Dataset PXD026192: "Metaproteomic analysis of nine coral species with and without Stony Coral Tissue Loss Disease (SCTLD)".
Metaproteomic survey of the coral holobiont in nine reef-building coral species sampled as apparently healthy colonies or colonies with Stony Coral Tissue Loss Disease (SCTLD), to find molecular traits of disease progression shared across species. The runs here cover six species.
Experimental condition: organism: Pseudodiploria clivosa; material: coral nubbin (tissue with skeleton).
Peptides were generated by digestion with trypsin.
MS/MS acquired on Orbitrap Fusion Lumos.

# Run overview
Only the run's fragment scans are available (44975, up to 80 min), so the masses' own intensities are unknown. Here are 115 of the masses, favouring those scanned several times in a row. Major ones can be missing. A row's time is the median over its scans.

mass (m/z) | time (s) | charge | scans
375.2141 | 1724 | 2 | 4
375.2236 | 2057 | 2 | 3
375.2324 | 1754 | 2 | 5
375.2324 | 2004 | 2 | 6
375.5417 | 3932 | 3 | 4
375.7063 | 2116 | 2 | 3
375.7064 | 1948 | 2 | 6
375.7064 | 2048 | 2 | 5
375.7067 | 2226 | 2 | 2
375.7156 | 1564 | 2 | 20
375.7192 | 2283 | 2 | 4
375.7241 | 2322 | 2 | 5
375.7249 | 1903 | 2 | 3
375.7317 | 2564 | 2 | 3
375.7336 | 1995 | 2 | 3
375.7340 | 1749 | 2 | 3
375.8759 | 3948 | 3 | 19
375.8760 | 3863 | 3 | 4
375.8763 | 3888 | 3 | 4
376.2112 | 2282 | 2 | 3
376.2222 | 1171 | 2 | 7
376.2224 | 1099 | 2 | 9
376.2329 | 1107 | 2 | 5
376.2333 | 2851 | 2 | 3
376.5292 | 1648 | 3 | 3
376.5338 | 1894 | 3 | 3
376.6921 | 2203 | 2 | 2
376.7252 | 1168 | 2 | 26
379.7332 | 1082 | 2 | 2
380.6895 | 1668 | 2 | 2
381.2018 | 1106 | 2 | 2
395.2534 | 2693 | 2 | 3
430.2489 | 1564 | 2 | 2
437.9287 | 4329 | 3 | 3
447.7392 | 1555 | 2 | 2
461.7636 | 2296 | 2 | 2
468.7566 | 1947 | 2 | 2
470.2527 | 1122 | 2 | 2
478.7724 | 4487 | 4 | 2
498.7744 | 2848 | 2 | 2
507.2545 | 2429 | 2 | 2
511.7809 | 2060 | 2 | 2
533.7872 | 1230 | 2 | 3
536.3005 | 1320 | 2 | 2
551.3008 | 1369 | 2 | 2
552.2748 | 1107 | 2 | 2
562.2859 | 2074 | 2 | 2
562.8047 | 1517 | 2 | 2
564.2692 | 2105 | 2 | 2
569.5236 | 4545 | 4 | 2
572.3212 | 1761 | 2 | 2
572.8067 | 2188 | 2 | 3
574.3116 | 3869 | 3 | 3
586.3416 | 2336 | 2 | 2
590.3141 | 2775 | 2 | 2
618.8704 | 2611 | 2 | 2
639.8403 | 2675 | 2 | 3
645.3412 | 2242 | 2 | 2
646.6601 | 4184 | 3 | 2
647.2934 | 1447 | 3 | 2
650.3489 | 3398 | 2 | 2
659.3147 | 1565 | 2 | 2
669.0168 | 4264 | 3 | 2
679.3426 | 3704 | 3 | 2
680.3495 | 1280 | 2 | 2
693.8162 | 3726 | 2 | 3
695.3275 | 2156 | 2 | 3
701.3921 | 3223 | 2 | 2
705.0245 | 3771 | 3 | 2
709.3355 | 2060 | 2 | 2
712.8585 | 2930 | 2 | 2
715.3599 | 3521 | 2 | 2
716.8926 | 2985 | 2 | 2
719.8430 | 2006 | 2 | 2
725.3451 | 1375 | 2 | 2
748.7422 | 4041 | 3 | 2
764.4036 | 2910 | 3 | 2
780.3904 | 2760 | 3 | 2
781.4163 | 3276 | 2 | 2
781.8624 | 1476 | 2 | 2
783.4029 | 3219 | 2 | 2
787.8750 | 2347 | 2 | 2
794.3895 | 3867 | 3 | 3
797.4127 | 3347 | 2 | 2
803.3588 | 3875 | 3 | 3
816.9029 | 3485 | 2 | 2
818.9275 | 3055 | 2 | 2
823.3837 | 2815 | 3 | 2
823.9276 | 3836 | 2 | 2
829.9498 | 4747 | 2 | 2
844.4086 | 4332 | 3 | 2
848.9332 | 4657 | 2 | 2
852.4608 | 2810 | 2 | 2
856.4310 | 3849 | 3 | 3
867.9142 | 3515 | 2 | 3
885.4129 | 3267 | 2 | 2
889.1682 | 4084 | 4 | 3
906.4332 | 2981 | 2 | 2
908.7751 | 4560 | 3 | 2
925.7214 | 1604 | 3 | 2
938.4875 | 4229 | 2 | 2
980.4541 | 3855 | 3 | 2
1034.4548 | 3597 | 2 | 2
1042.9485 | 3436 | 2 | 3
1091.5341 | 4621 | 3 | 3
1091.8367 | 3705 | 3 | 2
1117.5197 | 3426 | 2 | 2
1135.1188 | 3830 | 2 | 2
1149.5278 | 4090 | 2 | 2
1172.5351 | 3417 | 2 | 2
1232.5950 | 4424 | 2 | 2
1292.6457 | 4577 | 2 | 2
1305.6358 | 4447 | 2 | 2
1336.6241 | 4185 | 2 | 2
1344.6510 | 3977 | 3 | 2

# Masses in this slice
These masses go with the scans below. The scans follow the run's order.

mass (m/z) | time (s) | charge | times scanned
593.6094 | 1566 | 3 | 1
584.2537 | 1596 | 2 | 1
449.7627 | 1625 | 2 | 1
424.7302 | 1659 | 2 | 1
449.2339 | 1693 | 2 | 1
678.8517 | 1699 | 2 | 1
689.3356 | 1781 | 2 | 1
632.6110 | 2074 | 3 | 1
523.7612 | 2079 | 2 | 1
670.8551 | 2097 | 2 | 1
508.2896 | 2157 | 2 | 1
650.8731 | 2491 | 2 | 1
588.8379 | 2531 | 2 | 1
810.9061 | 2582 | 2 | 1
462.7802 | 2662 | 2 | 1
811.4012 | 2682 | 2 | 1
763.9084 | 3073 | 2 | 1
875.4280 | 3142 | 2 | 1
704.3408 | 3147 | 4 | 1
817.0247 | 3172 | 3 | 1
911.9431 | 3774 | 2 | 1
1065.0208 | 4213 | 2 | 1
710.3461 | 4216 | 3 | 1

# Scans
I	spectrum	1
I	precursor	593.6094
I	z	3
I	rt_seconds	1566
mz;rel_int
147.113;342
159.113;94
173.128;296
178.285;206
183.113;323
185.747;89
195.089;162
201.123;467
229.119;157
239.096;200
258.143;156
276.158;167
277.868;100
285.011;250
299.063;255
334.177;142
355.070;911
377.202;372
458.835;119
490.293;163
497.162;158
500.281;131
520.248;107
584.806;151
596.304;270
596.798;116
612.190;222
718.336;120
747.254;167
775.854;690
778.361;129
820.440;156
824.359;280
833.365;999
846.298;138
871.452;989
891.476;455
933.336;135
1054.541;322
Assigned peaks:
147.113 → y1
276.158 → y2
377.202 → y3
490.293 → y4
820.440 → y7
891.476 → y8
1054.541 → y9
596.304 → y10²⁺
718.336 → y12²⁺
775.854 → y13²⁺
833.365 → y14²⁺
229.119 → b2
258.143 → y2-H2O
824.359 → y14-H2O²⁺
201.123 → a2
497.162 → internal DEN(+0.98)H
Possible identities: {"LN(+0.98)DEN(+0.98)HYASDKITEK": 0.99}

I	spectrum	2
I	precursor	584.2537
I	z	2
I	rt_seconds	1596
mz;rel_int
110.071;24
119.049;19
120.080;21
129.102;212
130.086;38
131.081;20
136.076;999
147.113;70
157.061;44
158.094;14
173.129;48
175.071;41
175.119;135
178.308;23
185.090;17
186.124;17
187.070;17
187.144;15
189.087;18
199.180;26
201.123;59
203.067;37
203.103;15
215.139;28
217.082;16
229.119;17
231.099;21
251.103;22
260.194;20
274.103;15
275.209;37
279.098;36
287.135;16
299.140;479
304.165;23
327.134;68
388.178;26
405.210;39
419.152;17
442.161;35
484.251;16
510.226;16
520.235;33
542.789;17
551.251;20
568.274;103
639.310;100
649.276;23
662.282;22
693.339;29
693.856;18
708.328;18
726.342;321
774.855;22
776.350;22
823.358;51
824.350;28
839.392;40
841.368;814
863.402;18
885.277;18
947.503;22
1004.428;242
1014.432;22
Assigned peaks:
175.119 → y1
304.165 → y2
405.210 → y3
568.274 → y4
639.310 → y5
726.342 → y6
841.368 → y7
1004.428 → y8
327.134 → b2
442.161 → b3
158.094 → y1-NH3
287.135 → y2-NH3
551.251 → y4-NH3
708.328 → y6-H2O
823.358 → y7-H2O
824.350 → y7-NH3
299.140 → a2
175.071 → internal DS-CO
203.067 → internal DS
203.103 → internal TE-CO
231.099 → internal TE
251.103 → internal YD-CO
274.103 → internal DSA
279.098 → internal YD
136.076 → immonium Y
Possible identities: {"YYDSAYTER": 0.99}

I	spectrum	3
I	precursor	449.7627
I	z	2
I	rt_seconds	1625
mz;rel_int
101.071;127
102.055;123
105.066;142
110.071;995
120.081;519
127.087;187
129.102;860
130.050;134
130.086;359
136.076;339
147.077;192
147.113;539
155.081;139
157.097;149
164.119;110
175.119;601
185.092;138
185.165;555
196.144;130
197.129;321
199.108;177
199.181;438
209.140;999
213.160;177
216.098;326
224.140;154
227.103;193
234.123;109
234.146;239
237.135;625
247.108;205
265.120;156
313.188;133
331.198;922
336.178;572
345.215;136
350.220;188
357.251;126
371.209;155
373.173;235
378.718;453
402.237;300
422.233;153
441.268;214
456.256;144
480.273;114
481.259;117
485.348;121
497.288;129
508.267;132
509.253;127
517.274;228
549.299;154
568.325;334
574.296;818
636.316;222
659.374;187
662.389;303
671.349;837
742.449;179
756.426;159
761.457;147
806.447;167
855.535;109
Assigned peaks:
147.113 → y1
234.146 → y2
331.198 → y3
402.237 → y4
549.299 → y5
662.389 → y6
761.457 → y7
237.135 → b2
350.220 → b3
497.288 → b4
568.325 → b5
129.102 → y1-H2O
130.086 → y1-NH3
313.188 → y3-H2O
209.140 → a2
110.071 → immonium H
120.081 → immonium F
Possible identities: {"HVIFAPSK": 0.99}

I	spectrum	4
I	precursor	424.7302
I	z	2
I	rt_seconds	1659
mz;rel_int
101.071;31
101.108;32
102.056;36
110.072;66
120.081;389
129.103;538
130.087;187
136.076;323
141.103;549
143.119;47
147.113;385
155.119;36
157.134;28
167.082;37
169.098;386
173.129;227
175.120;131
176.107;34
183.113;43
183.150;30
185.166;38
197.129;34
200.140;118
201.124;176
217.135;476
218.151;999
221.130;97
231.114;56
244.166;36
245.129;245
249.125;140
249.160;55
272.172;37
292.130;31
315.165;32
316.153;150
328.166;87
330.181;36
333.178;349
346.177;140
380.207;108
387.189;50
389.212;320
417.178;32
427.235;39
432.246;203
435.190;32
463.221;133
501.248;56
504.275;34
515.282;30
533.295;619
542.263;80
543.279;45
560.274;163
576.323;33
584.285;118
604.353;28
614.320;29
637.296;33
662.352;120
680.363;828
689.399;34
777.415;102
Assigned peaks:
147.113 → y1
218.151 → y2
333.178 → y3
432.246 → y4
533.295 → y5
680.363 → y6
777.415 → y7
389.212 → y7²⁺
169.098 → b2
129.103 → y1-H2O
130.087 → y1-NH3
200.140 → y2-H2O
201.124 → y2-NH3
315.165 → y3-H2O
316.153 → y3-NH3
515.282 → y5-H2O
662.352 → y6-H2O
380.207 → y7-H2O²⁺
141.103 → a2
217.135 → internal PF-CO
221.130 → internal FT-CO
231.114 → internal FT-H2O
245.129 → internal PF
249.125 → internal FT
328.166 → internal PFT-H2O
346.177 → internal PFT
387.189 → internal TVDA
463.221 → internal FTVD
560.274 → internal PFTVD
101.108 → immonium K
120.081 → immonium F
Possible identities: {"APFTVDAK": 0.99}

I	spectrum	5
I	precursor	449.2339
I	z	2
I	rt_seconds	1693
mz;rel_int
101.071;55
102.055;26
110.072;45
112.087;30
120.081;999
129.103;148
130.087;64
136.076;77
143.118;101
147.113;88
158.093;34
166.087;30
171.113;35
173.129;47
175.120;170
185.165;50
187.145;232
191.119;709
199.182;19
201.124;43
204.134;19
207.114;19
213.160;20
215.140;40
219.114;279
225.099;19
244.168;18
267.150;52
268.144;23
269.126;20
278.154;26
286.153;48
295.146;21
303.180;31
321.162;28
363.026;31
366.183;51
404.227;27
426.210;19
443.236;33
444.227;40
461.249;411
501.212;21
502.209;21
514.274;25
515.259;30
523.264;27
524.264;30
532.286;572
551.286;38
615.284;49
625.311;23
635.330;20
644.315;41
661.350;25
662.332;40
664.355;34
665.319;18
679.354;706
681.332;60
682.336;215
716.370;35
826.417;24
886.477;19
Assigned peaks:
175.120 → y1
303.180 → y2
404.227 → y3
461.249 → y4
532.286 → y5
679.354 → y6
826.417 → y7
219.114 → b2
366.183 → b3
158.093 → y1-NH3
286.153 → y2-NH3
443.236 → y4-H2O
444.227 → y4-NH3
514.274 → y5-H2O
515.259 → y5-NH3
661.350 → y6-H2O
662.332 → y6-NH3
191.119 → a2
267.150 → internal FF-CO
295.146 → internal FF
101.071 → immonium Q
112.087 → immonium R-NH3
120.081 → immonium F
Possible identities: {"AFFAGTQR": 0.99}

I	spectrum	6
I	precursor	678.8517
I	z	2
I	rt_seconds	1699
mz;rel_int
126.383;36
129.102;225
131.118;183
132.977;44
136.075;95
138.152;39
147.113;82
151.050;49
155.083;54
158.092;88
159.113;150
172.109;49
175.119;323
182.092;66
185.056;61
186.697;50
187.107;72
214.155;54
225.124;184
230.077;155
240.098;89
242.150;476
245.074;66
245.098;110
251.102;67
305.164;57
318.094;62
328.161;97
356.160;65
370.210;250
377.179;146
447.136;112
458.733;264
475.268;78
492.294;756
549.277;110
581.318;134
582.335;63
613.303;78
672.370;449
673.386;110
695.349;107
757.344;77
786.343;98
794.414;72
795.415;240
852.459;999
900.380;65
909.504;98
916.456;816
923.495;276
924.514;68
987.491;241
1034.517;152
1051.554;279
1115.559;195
Assigned peaks:
175.119 → y1
377.179 → y3
672.370 → y6
916.456 → y8
458.733 → y8²⁺
987.491 → y9
1115.559 → y10
242.150 → b2
370.210 → b3
158.092 → y1-NH3
852.459 → y8-CH4SO
923.495 → y9-CH4SO
1051.554 → y10-CH4SO
549.277 → y10-H2O²⁺
613.303 → y11-H2O²⁺
225.124 → b2-NH3
214.155 → a2
328.161 → internal QQA
Possible identities: {"LQQAPM(+15.99)PVVSN(+0.98)R": 0.95}

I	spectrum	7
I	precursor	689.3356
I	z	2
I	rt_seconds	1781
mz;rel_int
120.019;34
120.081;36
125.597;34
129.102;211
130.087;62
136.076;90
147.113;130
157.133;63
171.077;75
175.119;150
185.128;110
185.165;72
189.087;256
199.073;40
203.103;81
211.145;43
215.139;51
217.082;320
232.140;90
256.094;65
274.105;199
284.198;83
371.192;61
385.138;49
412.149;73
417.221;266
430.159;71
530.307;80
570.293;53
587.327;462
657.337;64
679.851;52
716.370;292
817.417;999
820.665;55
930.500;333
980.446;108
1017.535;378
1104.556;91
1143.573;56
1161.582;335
Assigned peaks:
175.119 → y1
232.140 → y2
417.221 → y4
530.307 → y5
587.327 → y6
716.370 → y7
817.417 → y8
930.500 → y9
1017.535 → y10
1104.556 → y11
1161.582 → y12
217.082 → b2
274.105 → b3
1143.573 → y12-H2O
199.073 → b2-H2O
256.094 → b3-H2O
430.159 → b5-H2O
189.087 → a2
215.139 → internal IT
Possible identities: {"TDGSSITEGIGQGR": 0.99}

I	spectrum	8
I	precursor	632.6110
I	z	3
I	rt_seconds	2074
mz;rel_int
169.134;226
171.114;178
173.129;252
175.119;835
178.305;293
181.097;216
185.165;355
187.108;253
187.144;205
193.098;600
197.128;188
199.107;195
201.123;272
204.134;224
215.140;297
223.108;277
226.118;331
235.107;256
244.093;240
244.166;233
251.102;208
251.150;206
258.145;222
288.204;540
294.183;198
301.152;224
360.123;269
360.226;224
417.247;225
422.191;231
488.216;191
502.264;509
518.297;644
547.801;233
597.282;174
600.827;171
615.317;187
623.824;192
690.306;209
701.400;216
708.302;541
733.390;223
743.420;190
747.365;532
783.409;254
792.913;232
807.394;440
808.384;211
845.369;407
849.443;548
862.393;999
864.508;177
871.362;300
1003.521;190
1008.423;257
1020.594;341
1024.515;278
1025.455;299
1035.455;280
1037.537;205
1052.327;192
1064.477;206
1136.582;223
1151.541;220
Assigned peaks:
175.119 → y1
288.204 → y2
417.247 → y3
518.297 → y4
747.365 → y6
862.393 → y7
1025.455 → y8
708.302 → b6
871.362 → b7
845.369 → y7-NH3
1008.423 → y8-NH3
193.098 → a2
360.123 → internal PM(+15.99)D
488.216 → internal KPM(+15.99)D
Possible identities: {"GYKPM(+15.99)DYYDNN(+0.98)TELR": 0.75, "GYKPM(+15.99)DYYDN(+0.98)NTELR": 0.25}
The fragments leave the site open.

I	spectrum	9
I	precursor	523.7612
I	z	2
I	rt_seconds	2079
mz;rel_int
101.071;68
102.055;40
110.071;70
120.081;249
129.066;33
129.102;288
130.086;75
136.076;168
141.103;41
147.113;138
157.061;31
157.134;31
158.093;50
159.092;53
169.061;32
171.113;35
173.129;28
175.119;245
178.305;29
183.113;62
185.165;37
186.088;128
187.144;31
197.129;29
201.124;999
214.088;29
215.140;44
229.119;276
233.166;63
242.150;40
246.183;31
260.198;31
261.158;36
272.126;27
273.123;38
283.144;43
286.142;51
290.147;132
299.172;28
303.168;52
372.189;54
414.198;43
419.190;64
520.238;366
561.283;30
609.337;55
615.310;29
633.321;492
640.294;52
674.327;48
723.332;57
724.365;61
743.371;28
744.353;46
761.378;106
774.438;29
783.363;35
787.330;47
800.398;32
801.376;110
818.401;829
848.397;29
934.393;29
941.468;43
Assigned peaks:
175.119 → y1
290.147 → y2
419.190 → y3
520.238 → y4
633.321 → y5
761.378 → y6
818.401 → y7
229.119 → b2
286.142 → b3
414.198 → b4
158.093 → y1-NH3
273.123 → y2-NH3
615.310 → y5-H2O
743.371 → y6-H2O
744.353 → y6-NH3
372.189 → y6-H2O²⁺
800.398 → y7-H2O
801.376 → y7-NH3
201.124 → a2
171.113 → internal LG
186.088 → internal GQ
187.144 → internal LT-CO
197.129 → internal LT-H2O
215.140 → internal LT
242.150 → internal QL
299.172 → internal LGQ
101.071 → immonium Q
102.055 → immonium E
Possible identities: {"DLGQLTEDR": 0.99}

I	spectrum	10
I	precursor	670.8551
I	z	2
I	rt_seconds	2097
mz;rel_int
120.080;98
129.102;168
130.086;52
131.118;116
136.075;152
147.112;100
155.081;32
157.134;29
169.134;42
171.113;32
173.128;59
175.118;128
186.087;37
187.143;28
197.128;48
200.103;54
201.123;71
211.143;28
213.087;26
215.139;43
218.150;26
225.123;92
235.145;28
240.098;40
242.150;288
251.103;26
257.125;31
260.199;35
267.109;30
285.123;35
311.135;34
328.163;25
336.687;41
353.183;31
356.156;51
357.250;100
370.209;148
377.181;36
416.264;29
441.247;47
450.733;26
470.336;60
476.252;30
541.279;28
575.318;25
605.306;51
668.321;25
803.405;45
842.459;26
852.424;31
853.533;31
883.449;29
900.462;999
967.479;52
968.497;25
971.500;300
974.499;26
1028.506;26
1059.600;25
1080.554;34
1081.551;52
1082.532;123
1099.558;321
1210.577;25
Compared with scan 6, this peptide measures about 15.99 Da lighter. Shared peaks include scan 6's b2, b3, y1 and y3. Shifted by that mass, divided by the ion's charge: that scan's y8 to 900.462, y8²⁺ to 450.733, y9 to 971.500, y10 to 1099.558.
Assigned peaks:
175.118 → y1
377.181 → y3
476.252 → y4
575.318 → y5
336.687 → y6²⁺
803.405 → y7
900.462 → y8
450.733 → y8²⁺
971.500 → y9
1099.558 → y10
242.150 → b2
370.209 → b3
441.247 → b4
883.449 → y8-NH3
1081.551 → y10-H2O
1082.532 → y10-NH3
541.279 → y10-H2O²⁺
1210.577 → y11-NH3
605.306 → y11-H2O²⁺
225.123 → b2-NH3
353.183 → b3-NH3
169.134 → internal PV-CO
197.128 → internal PV
200.103 → internal QA
257.125 → internal QQ
328.163 → internal QQA
Possible identities: {"LQQAPMPVVSN(+0.98)R": 0.98}

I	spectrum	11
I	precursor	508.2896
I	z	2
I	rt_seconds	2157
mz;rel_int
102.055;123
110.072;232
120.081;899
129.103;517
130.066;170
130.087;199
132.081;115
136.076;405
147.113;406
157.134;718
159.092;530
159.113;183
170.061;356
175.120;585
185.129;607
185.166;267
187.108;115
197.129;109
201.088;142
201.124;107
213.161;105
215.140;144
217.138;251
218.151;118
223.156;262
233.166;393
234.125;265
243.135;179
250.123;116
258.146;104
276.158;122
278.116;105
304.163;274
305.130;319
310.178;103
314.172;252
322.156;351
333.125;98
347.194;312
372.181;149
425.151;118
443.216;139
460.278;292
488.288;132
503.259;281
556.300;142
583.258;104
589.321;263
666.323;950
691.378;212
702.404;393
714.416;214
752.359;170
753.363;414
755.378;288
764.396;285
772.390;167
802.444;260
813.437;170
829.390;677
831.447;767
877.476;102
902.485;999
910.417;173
Assigned peaks:
147.113 → y1
276.158 → y2
347.194 → y3
460.278 → y4
589.321 → y5
702.404 → y6
831.447 → y7
902.485 → y8
185.129 → b2
314.172 → b3
556.300 → b5
129.103 → y1-H2O
130.087 → y1-NH3
258.146 → y2-H2O
813.437 → y7-H2O
157.134 → a2
372.181 → internal ELE
443.216 → internal AELE
102.055 → immonium E
Possible identities: {"IAELELAEK": 0.99}

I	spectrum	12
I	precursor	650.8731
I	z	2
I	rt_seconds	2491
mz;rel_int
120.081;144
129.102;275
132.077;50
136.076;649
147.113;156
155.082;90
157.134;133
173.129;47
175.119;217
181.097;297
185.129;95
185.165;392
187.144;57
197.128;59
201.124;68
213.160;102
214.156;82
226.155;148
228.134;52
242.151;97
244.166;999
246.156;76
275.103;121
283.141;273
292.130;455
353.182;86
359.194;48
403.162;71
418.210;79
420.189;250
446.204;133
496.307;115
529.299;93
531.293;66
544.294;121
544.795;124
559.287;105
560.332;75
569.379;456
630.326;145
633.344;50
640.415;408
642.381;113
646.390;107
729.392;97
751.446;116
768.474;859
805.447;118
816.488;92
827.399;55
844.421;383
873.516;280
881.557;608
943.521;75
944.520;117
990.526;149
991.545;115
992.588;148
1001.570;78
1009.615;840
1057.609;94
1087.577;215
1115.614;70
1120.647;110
Assigned peaks:
175.119 → y1
246.156 → y2
569.379 → y5
640.415 → y6
768.474 → y7
881.557 → y8
1009.615 → y9
292.130 → b2
420.189 → b3
751.446 → y7-NH3
992.588 → y9-NH3
1120.647 → y10-NH3
275.103 → b2-NH3
403.162 → b3-NH3
214.156 → internal QL-CO
242.151 → internal QL
136.076 → immonium Y
Possible identities: {"YQQLQAPLLAR": 0.99}
Likely interfering peptide: AINQGGLTSIGLR/2 at m/z 650.37, with b2 185.129, y6 646.390, y9 873.516, y10 1001.570, y11 1115.614

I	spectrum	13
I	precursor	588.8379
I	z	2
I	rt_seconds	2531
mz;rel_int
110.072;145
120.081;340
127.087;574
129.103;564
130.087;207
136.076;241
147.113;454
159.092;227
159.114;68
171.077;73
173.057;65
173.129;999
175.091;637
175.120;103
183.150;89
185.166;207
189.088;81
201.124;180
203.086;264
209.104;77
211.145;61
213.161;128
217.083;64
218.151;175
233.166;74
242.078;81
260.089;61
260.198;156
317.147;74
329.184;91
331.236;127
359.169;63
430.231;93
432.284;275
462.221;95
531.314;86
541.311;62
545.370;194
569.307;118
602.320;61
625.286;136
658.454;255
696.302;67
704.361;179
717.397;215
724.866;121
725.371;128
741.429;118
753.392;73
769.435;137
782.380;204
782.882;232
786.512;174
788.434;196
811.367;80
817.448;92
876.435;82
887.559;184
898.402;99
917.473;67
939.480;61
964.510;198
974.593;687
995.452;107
Assigned peaks:
147.113 → y1
260.198 → y2
331.236 → y3
432.284 → y4
545.370 → y5
658.454 → y6
786.512 → y7
887.559 → y8
974.593 → y9
203.086 → b2
917.473 → b9
129.103 → y1-H2O
130.087 → y1-NH3
175.091 → a2
317.147 → internal STQ
430.231 → internal STQL
Possible identities: {"AMSTQLITAIK": 0.99}

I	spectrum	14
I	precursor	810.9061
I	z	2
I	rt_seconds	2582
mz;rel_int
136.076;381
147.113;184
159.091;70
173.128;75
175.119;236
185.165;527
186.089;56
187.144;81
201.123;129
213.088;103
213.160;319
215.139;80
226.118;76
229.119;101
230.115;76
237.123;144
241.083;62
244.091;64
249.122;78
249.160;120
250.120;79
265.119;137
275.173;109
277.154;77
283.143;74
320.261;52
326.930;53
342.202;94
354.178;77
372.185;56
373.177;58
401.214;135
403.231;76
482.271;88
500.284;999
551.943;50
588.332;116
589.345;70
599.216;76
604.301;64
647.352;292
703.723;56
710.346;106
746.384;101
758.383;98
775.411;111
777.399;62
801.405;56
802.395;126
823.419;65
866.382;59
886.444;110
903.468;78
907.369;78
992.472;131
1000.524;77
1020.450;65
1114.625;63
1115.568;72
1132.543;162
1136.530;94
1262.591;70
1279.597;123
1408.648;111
Assigned peaks:
147.113 → y1
275.173 → y3
403.231 → y5
500.284 → y6
647.352 → y7
775.411 → y8
903.468 → y9
1132.543 → y11
1279.597 → y12
1408.648 → y13
213.160 → b2
342.202 → b3
604.301 → b5
201.123 → y2-NH3
758.383 → y8-NH3
886.444 → y9-NH3
1262.591 → y12-NH3
185.165 → a2
802.395 → parent-NH3²⁺
186.089 → internal GAG
226.118 → internal PGA
229.119 → internal VE
283.143 → internal PGAG
354.178 → internal PGAGA
Possible identities: {"LVEFDNQQFPGAGAK": 0.99}

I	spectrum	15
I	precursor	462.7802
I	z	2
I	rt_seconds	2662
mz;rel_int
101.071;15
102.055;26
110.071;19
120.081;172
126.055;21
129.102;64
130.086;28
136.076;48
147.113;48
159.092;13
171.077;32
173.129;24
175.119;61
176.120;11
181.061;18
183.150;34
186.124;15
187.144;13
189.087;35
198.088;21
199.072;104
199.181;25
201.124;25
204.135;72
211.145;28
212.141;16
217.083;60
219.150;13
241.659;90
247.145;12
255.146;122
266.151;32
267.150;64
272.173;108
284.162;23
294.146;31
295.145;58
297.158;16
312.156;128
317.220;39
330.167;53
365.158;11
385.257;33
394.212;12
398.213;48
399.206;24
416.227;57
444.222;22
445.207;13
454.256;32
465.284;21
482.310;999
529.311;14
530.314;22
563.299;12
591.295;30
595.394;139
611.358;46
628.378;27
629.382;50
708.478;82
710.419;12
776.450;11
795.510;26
Assigned peaks:
175.119 → y1
272.173 → y2
385.257 → y3
482.310 → y4
241.659 → y4²⁺
595.394 → y5
708.478 → y6
795.510 → y7
217.083 → b2
330.167 → b3
255.146 → y2-NH3
465.284 → y4-NH3
199.072 → b2-H2O
312.156 → b3-H2O
102.055 → a1
189.087 → a2
173.129 → internal SL-CO
183.150 → internal LP-CO
201.124 → internal SL
211.145 → internal LP
Possible identities: {"ESLLPLPR": 0.99}

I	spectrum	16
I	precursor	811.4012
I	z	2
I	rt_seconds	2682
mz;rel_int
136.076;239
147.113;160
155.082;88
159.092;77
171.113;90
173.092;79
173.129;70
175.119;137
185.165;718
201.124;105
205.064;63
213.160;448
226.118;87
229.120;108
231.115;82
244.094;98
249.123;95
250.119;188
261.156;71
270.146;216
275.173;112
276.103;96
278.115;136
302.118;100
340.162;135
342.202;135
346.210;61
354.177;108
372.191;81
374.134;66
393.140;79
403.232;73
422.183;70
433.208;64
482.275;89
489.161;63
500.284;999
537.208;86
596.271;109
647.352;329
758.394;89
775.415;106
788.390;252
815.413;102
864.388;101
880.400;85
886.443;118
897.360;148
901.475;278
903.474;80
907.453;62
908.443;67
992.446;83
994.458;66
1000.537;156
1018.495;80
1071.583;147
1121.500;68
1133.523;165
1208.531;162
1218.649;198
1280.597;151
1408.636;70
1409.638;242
Compared with scan 14, this peptide measures about 0.99 Da heavier. The peaks in common include scan 14's b3, y1, y3, y5, y6, y7, y8 and y9. Shifted by that mass: scan 14's y11 to 1133.523, y12 to 1280.597, y13 to 1409.638.
Assigned peaks:
147.113 → y1
275.173 → y3
346.210 → y4
403.232 → y5
500.284 → y6
647.352 → y7
775.415 → y8
903.474 → y9
1018.495 → y10
1133.523 → y11
1280.597 → y12
1409.638 → y13
213.160 → b2
342.202 → b3
201.124 → y2-NH3
758.394 → y8-NH3
886.443 → y9-NH3
185.165 → a2
155.082 → internal PG
226.118 → internal PGA
229.120 → internal VE
244.094 → internal N(+0.98)Q
354.177 → internal PGAGA
Possible identities: {"LVEFDN(+0.98)QQFPGAGAK": 0.98}

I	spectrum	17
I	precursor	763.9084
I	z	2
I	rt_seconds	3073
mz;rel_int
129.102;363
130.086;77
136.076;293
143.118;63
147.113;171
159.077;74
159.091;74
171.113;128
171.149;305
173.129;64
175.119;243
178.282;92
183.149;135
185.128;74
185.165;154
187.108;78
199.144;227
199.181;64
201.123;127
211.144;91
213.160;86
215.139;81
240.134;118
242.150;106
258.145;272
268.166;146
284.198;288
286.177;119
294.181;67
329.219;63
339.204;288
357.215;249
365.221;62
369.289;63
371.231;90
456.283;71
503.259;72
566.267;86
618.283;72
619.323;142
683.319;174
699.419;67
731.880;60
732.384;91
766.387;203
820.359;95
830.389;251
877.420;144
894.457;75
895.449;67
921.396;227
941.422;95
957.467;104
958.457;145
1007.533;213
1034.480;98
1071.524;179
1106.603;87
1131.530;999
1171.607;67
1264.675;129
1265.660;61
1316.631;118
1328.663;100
Assigned peaks:
147.113 → y1
294.181 → y2
365.221 → y3
683.319 → y6
830.389 → y7
958.457 → y8
1071.524 → y9
1328.663 → y12
199.144 → b2
286.177 → b3
357.215 → b4
456.283 → b5
129.102 → y1-H2O
130.086 → y1-NH3
619.323 → y6-CH4SO
766.387 → y7-CH4SO
941.422 → y8-NH3
1007.533 → y9-CH4SO
1106.603 → y10-CH4SO
1264.675 → y12-CH4SO
268.166 → b3-H2O
339.204 → b4-H2O
171.149 → a2
329.219 → a4
240.134 → internal VSA-H2O
258.145 → internal VSA
284.198 → internal AVL
371.231 → internal SAVL
Possible identities: {"VVSAVLQFGNM(+15.99)AFK": 0.99}

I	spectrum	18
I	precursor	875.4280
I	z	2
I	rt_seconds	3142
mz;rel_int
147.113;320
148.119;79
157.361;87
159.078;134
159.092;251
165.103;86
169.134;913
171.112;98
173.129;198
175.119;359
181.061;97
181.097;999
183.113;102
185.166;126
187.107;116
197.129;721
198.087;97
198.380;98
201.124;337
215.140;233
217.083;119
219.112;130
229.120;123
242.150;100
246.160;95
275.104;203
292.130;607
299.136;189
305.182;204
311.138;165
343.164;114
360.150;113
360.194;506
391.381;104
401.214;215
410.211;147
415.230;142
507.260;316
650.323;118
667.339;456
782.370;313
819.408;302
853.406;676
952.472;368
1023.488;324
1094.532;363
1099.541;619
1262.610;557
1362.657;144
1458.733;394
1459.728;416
Assigned peaks:
147.113 → y1
305.182 → y3
667.339 → y6
782.370 → y7
853.406 → y8
952.472 → y9
1099.541 → y10
1262.610 → y11
1458.733 → y13
292.130 → b2
201.124 → y2-NH3
415.230 → y4-H2O
650.323 → y6-NH3
275.104 → b2-NH3
360.194 → internal PVY
410.211 → internal VYF
507.260 → internal PVYF
1459.728 → y13 isotope
Possible identities: {"YQPVYFVADSFQSAK": 0.99}

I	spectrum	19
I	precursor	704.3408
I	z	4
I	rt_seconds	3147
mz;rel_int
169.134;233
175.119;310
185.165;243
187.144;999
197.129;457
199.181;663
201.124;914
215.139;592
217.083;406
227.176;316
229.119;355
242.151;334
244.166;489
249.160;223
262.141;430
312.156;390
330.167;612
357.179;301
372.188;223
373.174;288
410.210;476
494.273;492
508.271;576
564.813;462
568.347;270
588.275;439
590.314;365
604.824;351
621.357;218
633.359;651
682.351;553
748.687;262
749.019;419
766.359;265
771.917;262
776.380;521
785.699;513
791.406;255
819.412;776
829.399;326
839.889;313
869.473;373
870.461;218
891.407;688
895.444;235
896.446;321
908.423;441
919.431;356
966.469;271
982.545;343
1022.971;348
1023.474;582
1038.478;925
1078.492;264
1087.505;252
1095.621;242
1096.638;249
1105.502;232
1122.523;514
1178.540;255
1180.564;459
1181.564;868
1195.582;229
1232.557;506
Assigned peaks:
262.141 → y2
590.314 → y5
776.380 → y7
891.407 → y8
1038.478 → y9
588.275 → y10²⁺
1232.557 → y11
766.359 → y14²⁺
839.889 → y15²⁺
908.423 → y16²⁺
1022.971 → y18²⁺
1122.523 → y20²⁺
748.687 → y20³⁺
215.139 → b2
330.167 → b3
372.188 → y3-H2O
373.174 → y3-NH3
1078.492 → y19-NH3²⁺
197.129 → b2-H2O
312.156 → b3-H2O
187.144 → a2
357.179 → internal DLQ
749.019 → y20³⁺ isotope
1023.474 → y18²⁺ isotope
Possible identities: {"ITDLQAQTQHFAEVGHFDADSLQDK": 0.99}

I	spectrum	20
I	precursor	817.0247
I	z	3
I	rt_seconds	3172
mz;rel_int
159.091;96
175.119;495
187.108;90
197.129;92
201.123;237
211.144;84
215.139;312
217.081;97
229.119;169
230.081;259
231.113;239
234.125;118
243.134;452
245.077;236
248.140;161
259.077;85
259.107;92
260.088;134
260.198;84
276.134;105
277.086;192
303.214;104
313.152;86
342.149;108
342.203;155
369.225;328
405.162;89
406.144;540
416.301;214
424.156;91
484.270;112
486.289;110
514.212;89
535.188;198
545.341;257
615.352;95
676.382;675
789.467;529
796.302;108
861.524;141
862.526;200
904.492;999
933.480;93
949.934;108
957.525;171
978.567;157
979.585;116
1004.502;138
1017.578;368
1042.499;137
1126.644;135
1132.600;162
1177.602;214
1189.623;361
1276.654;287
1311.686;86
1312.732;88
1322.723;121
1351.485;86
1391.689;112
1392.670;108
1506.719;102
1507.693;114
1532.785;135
Assigned peaks:
175.119 → y1
303.214 → y2
416.301 → y3
545.341 → y4
676.382 → y5
789.467 → y6
904.492 → y7
1017.578 → y8
1132.600 → y9
1189.623 → y10
1276.654 → y11
1391.689 → y12
1506.719 → y13
276.134 → b2
259.107 → b2-NH3
405.162 → b3-H2O
406.144 → b3-NH3
535.188 → b4-NH3
796.302 → b6-H2O
248.140 → a2
201.123 → internal DI-CO
215.139 → internal EL-CO
217.081 → internal DE-CO
229.119 → internal DI
243.134 → internal EL
245.077 → internal DE
259.077 → internal M(+15.99)E-H2O
260.088 → internal N(+0.98)SG
277.086 → internal M(+15.99)E
342.203 → internal IDI
424.156 → internal FM(+15.99)E
Possible identities: {"QFM(+15.99)EFDEDN(+0.98)SGDIDIMELKR": 0.95}

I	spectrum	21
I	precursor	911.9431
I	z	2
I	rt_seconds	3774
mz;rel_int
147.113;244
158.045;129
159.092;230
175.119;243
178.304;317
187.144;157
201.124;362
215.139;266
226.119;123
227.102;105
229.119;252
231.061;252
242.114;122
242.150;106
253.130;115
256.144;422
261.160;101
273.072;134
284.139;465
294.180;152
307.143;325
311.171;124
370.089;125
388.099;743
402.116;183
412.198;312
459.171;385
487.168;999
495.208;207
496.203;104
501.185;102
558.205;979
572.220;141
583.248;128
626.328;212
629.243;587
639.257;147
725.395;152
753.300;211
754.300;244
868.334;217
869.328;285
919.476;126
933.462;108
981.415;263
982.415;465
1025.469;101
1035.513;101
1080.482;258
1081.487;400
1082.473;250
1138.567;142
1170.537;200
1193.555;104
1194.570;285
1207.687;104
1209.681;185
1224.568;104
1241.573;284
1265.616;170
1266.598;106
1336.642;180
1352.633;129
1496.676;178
Assigned peaks:
147.113 → y1
294.180 → y2
626.328 → y5
725.395 → y6
1170.537 → y10
1241.573 → y11
159.092 → immonium W
Possible identities: {"GLPWQASDQDVANFFK": 0.80}

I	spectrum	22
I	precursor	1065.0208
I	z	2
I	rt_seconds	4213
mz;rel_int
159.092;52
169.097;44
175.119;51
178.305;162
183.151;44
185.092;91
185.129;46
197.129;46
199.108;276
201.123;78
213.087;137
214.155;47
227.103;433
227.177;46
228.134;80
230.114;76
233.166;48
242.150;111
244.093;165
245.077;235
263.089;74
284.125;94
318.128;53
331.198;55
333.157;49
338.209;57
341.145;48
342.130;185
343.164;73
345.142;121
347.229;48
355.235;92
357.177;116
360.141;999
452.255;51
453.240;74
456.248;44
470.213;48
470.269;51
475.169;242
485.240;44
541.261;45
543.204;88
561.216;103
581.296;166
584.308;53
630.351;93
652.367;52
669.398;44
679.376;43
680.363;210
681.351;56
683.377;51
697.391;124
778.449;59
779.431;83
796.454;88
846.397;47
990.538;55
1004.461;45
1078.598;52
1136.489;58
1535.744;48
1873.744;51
Assigned peaks:
263.089 → y2
360.141 → y3
475.169 → y4
242.150 → b2
355.235 → b3
697.391 → b6
796.454 → b7
245.077 → y2-H2O
342.130 → y3-H2O
338.209 → b3-NH3
452.255 → b4-H2O
453.240 → b4-NH3
581.296 → b5-NH3
679.376 → b6-H2O
680.363 → b6-NH3
778.449 → b7-H2O
779.431 → b7-NH3
1078.598 → b10-H2O
214.155 → a2
669.398 → a6
185.092 → internal DP-CO
185.129 → internal AL
199.108 → internal PE-CO
201.123 → internal LS
213.087 → internal DP
227.103 → internal PE
227.177 → internal LI
228.134 → internal QV
230.114 → internal QT
244.093 → internal DQ
341.145 → internal QDP
343.164 → internal DQV
345.142 → internal TQD
357.177 → internal IDQ
456.248 → internal IDQV
Possible identities: {"QLIDQVVQTALSETQDPED": 0.90}

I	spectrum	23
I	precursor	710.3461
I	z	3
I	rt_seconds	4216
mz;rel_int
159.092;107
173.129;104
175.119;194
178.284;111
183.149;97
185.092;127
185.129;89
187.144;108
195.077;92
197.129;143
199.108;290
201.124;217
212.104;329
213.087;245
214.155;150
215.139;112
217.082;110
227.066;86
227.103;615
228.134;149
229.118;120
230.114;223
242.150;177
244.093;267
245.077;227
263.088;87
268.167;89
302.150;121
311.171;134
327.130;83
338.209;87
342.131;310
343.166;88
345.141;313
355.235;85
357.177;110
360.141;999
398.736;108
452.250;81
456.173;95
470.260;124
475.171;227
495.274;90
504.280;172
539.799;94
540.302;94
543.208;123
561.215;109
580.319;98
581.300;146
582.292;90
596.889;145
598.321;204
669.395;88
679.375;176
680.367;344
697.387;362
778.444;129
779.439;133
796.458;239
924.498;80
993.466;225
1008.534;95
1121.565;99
Same neutral mass as scan 22, at another charge and at about the same time. Recurring here: scan 22's b2, b3, b6, b7, y2, y3 and y4.
Assigned peaks:
263.088 → y2
360.141 → y3
475.171 → y4
242.150 → b2
355.235 → b3
470.260 → b4
598.321 → b5
697.387 → b6
796.458 → b7
245.077 → y2-H2O
342.131 → y3-H2O
338.209 → b3-NH3
452.250 → b4-H2O
580.319 → b5-H2O
581.300 → b5-NH3
679.375 → b6-H2O
680.367 → b6-NH3
778.444 → b7-H2O
779.439 → b7-NH3
1008.534 → b9-NH3
214.155 → a2
669.395 → a6
173.129 → internal LS-CO
185.092 → internal DP-CO
185.129 → internal AL
199.108 → internal PE-CO
201.124 → internal LS
212.104 → internal QT-H2O
213.087 → internal DP
217.082 → internal SE
227.103 → internal PE
228.134 → internal QV
229.118 → internal ID
230.114 → internal QT
244.093 → internal DQ
327.130 → internal TQD-H2O
345.141 → internal TQD
357.177 → internal IDQ
Possible identities: {"QLIDQVVQTALSETQDPED": 0.99}

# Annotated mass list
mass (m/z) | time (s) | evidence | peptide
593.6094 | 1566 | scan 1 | LN(+0.98)DEN(+0.98)HYASDKITEK
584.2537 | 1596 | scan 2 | YYDSAYTER
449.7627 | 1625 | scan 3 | HVIFAPSK
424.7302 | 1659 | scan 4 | APFTVDAK
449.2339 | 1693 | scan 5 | AFFAGTQR
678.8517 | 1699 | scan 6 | LQQAPM(+15.99)PVVSN(+0.98)R
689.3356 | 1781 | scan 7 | TDGSSITEGIGQGR
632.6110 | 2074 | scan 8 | GYKPM(+15.99)DYYDNN(+0.98)TELR (site uncertain)
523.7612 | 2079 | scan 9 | DLGQLTEDR
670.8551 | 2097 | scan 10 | LQQAPMPVVSN(+0.98)R
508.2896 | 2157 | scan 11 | IAELELAEK
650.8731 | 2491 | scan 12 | YQQLQAPLLAR
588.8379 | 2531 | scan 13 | AMSTQLITAIK
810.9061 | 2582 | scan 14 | LVEFDNQQFPGAGAK
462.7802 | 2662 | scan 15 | ESLLPLPR
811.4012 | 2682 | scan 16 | LVEFDN(+0.98)QQFPGAGAK
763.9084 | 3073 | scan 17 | VVSAVLQFGNM(+15.99)AFK
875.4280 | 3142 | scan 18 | YQPVYFVADSFQSAK
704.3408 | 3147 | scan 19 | ITDLQAQTQHFAEVGHFDADSLQDK
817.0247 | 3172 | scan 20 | QFM(+15.99)EFDEDN(+0.98)SGDIDIMELKR
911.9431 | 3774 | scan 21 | GLPWQASDQDVANFFK (uncertain)
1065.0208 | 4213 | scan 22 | QLIDQVVQTALSETQDPED
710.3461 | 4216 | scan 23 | QLIDQVVQTALSETQDPED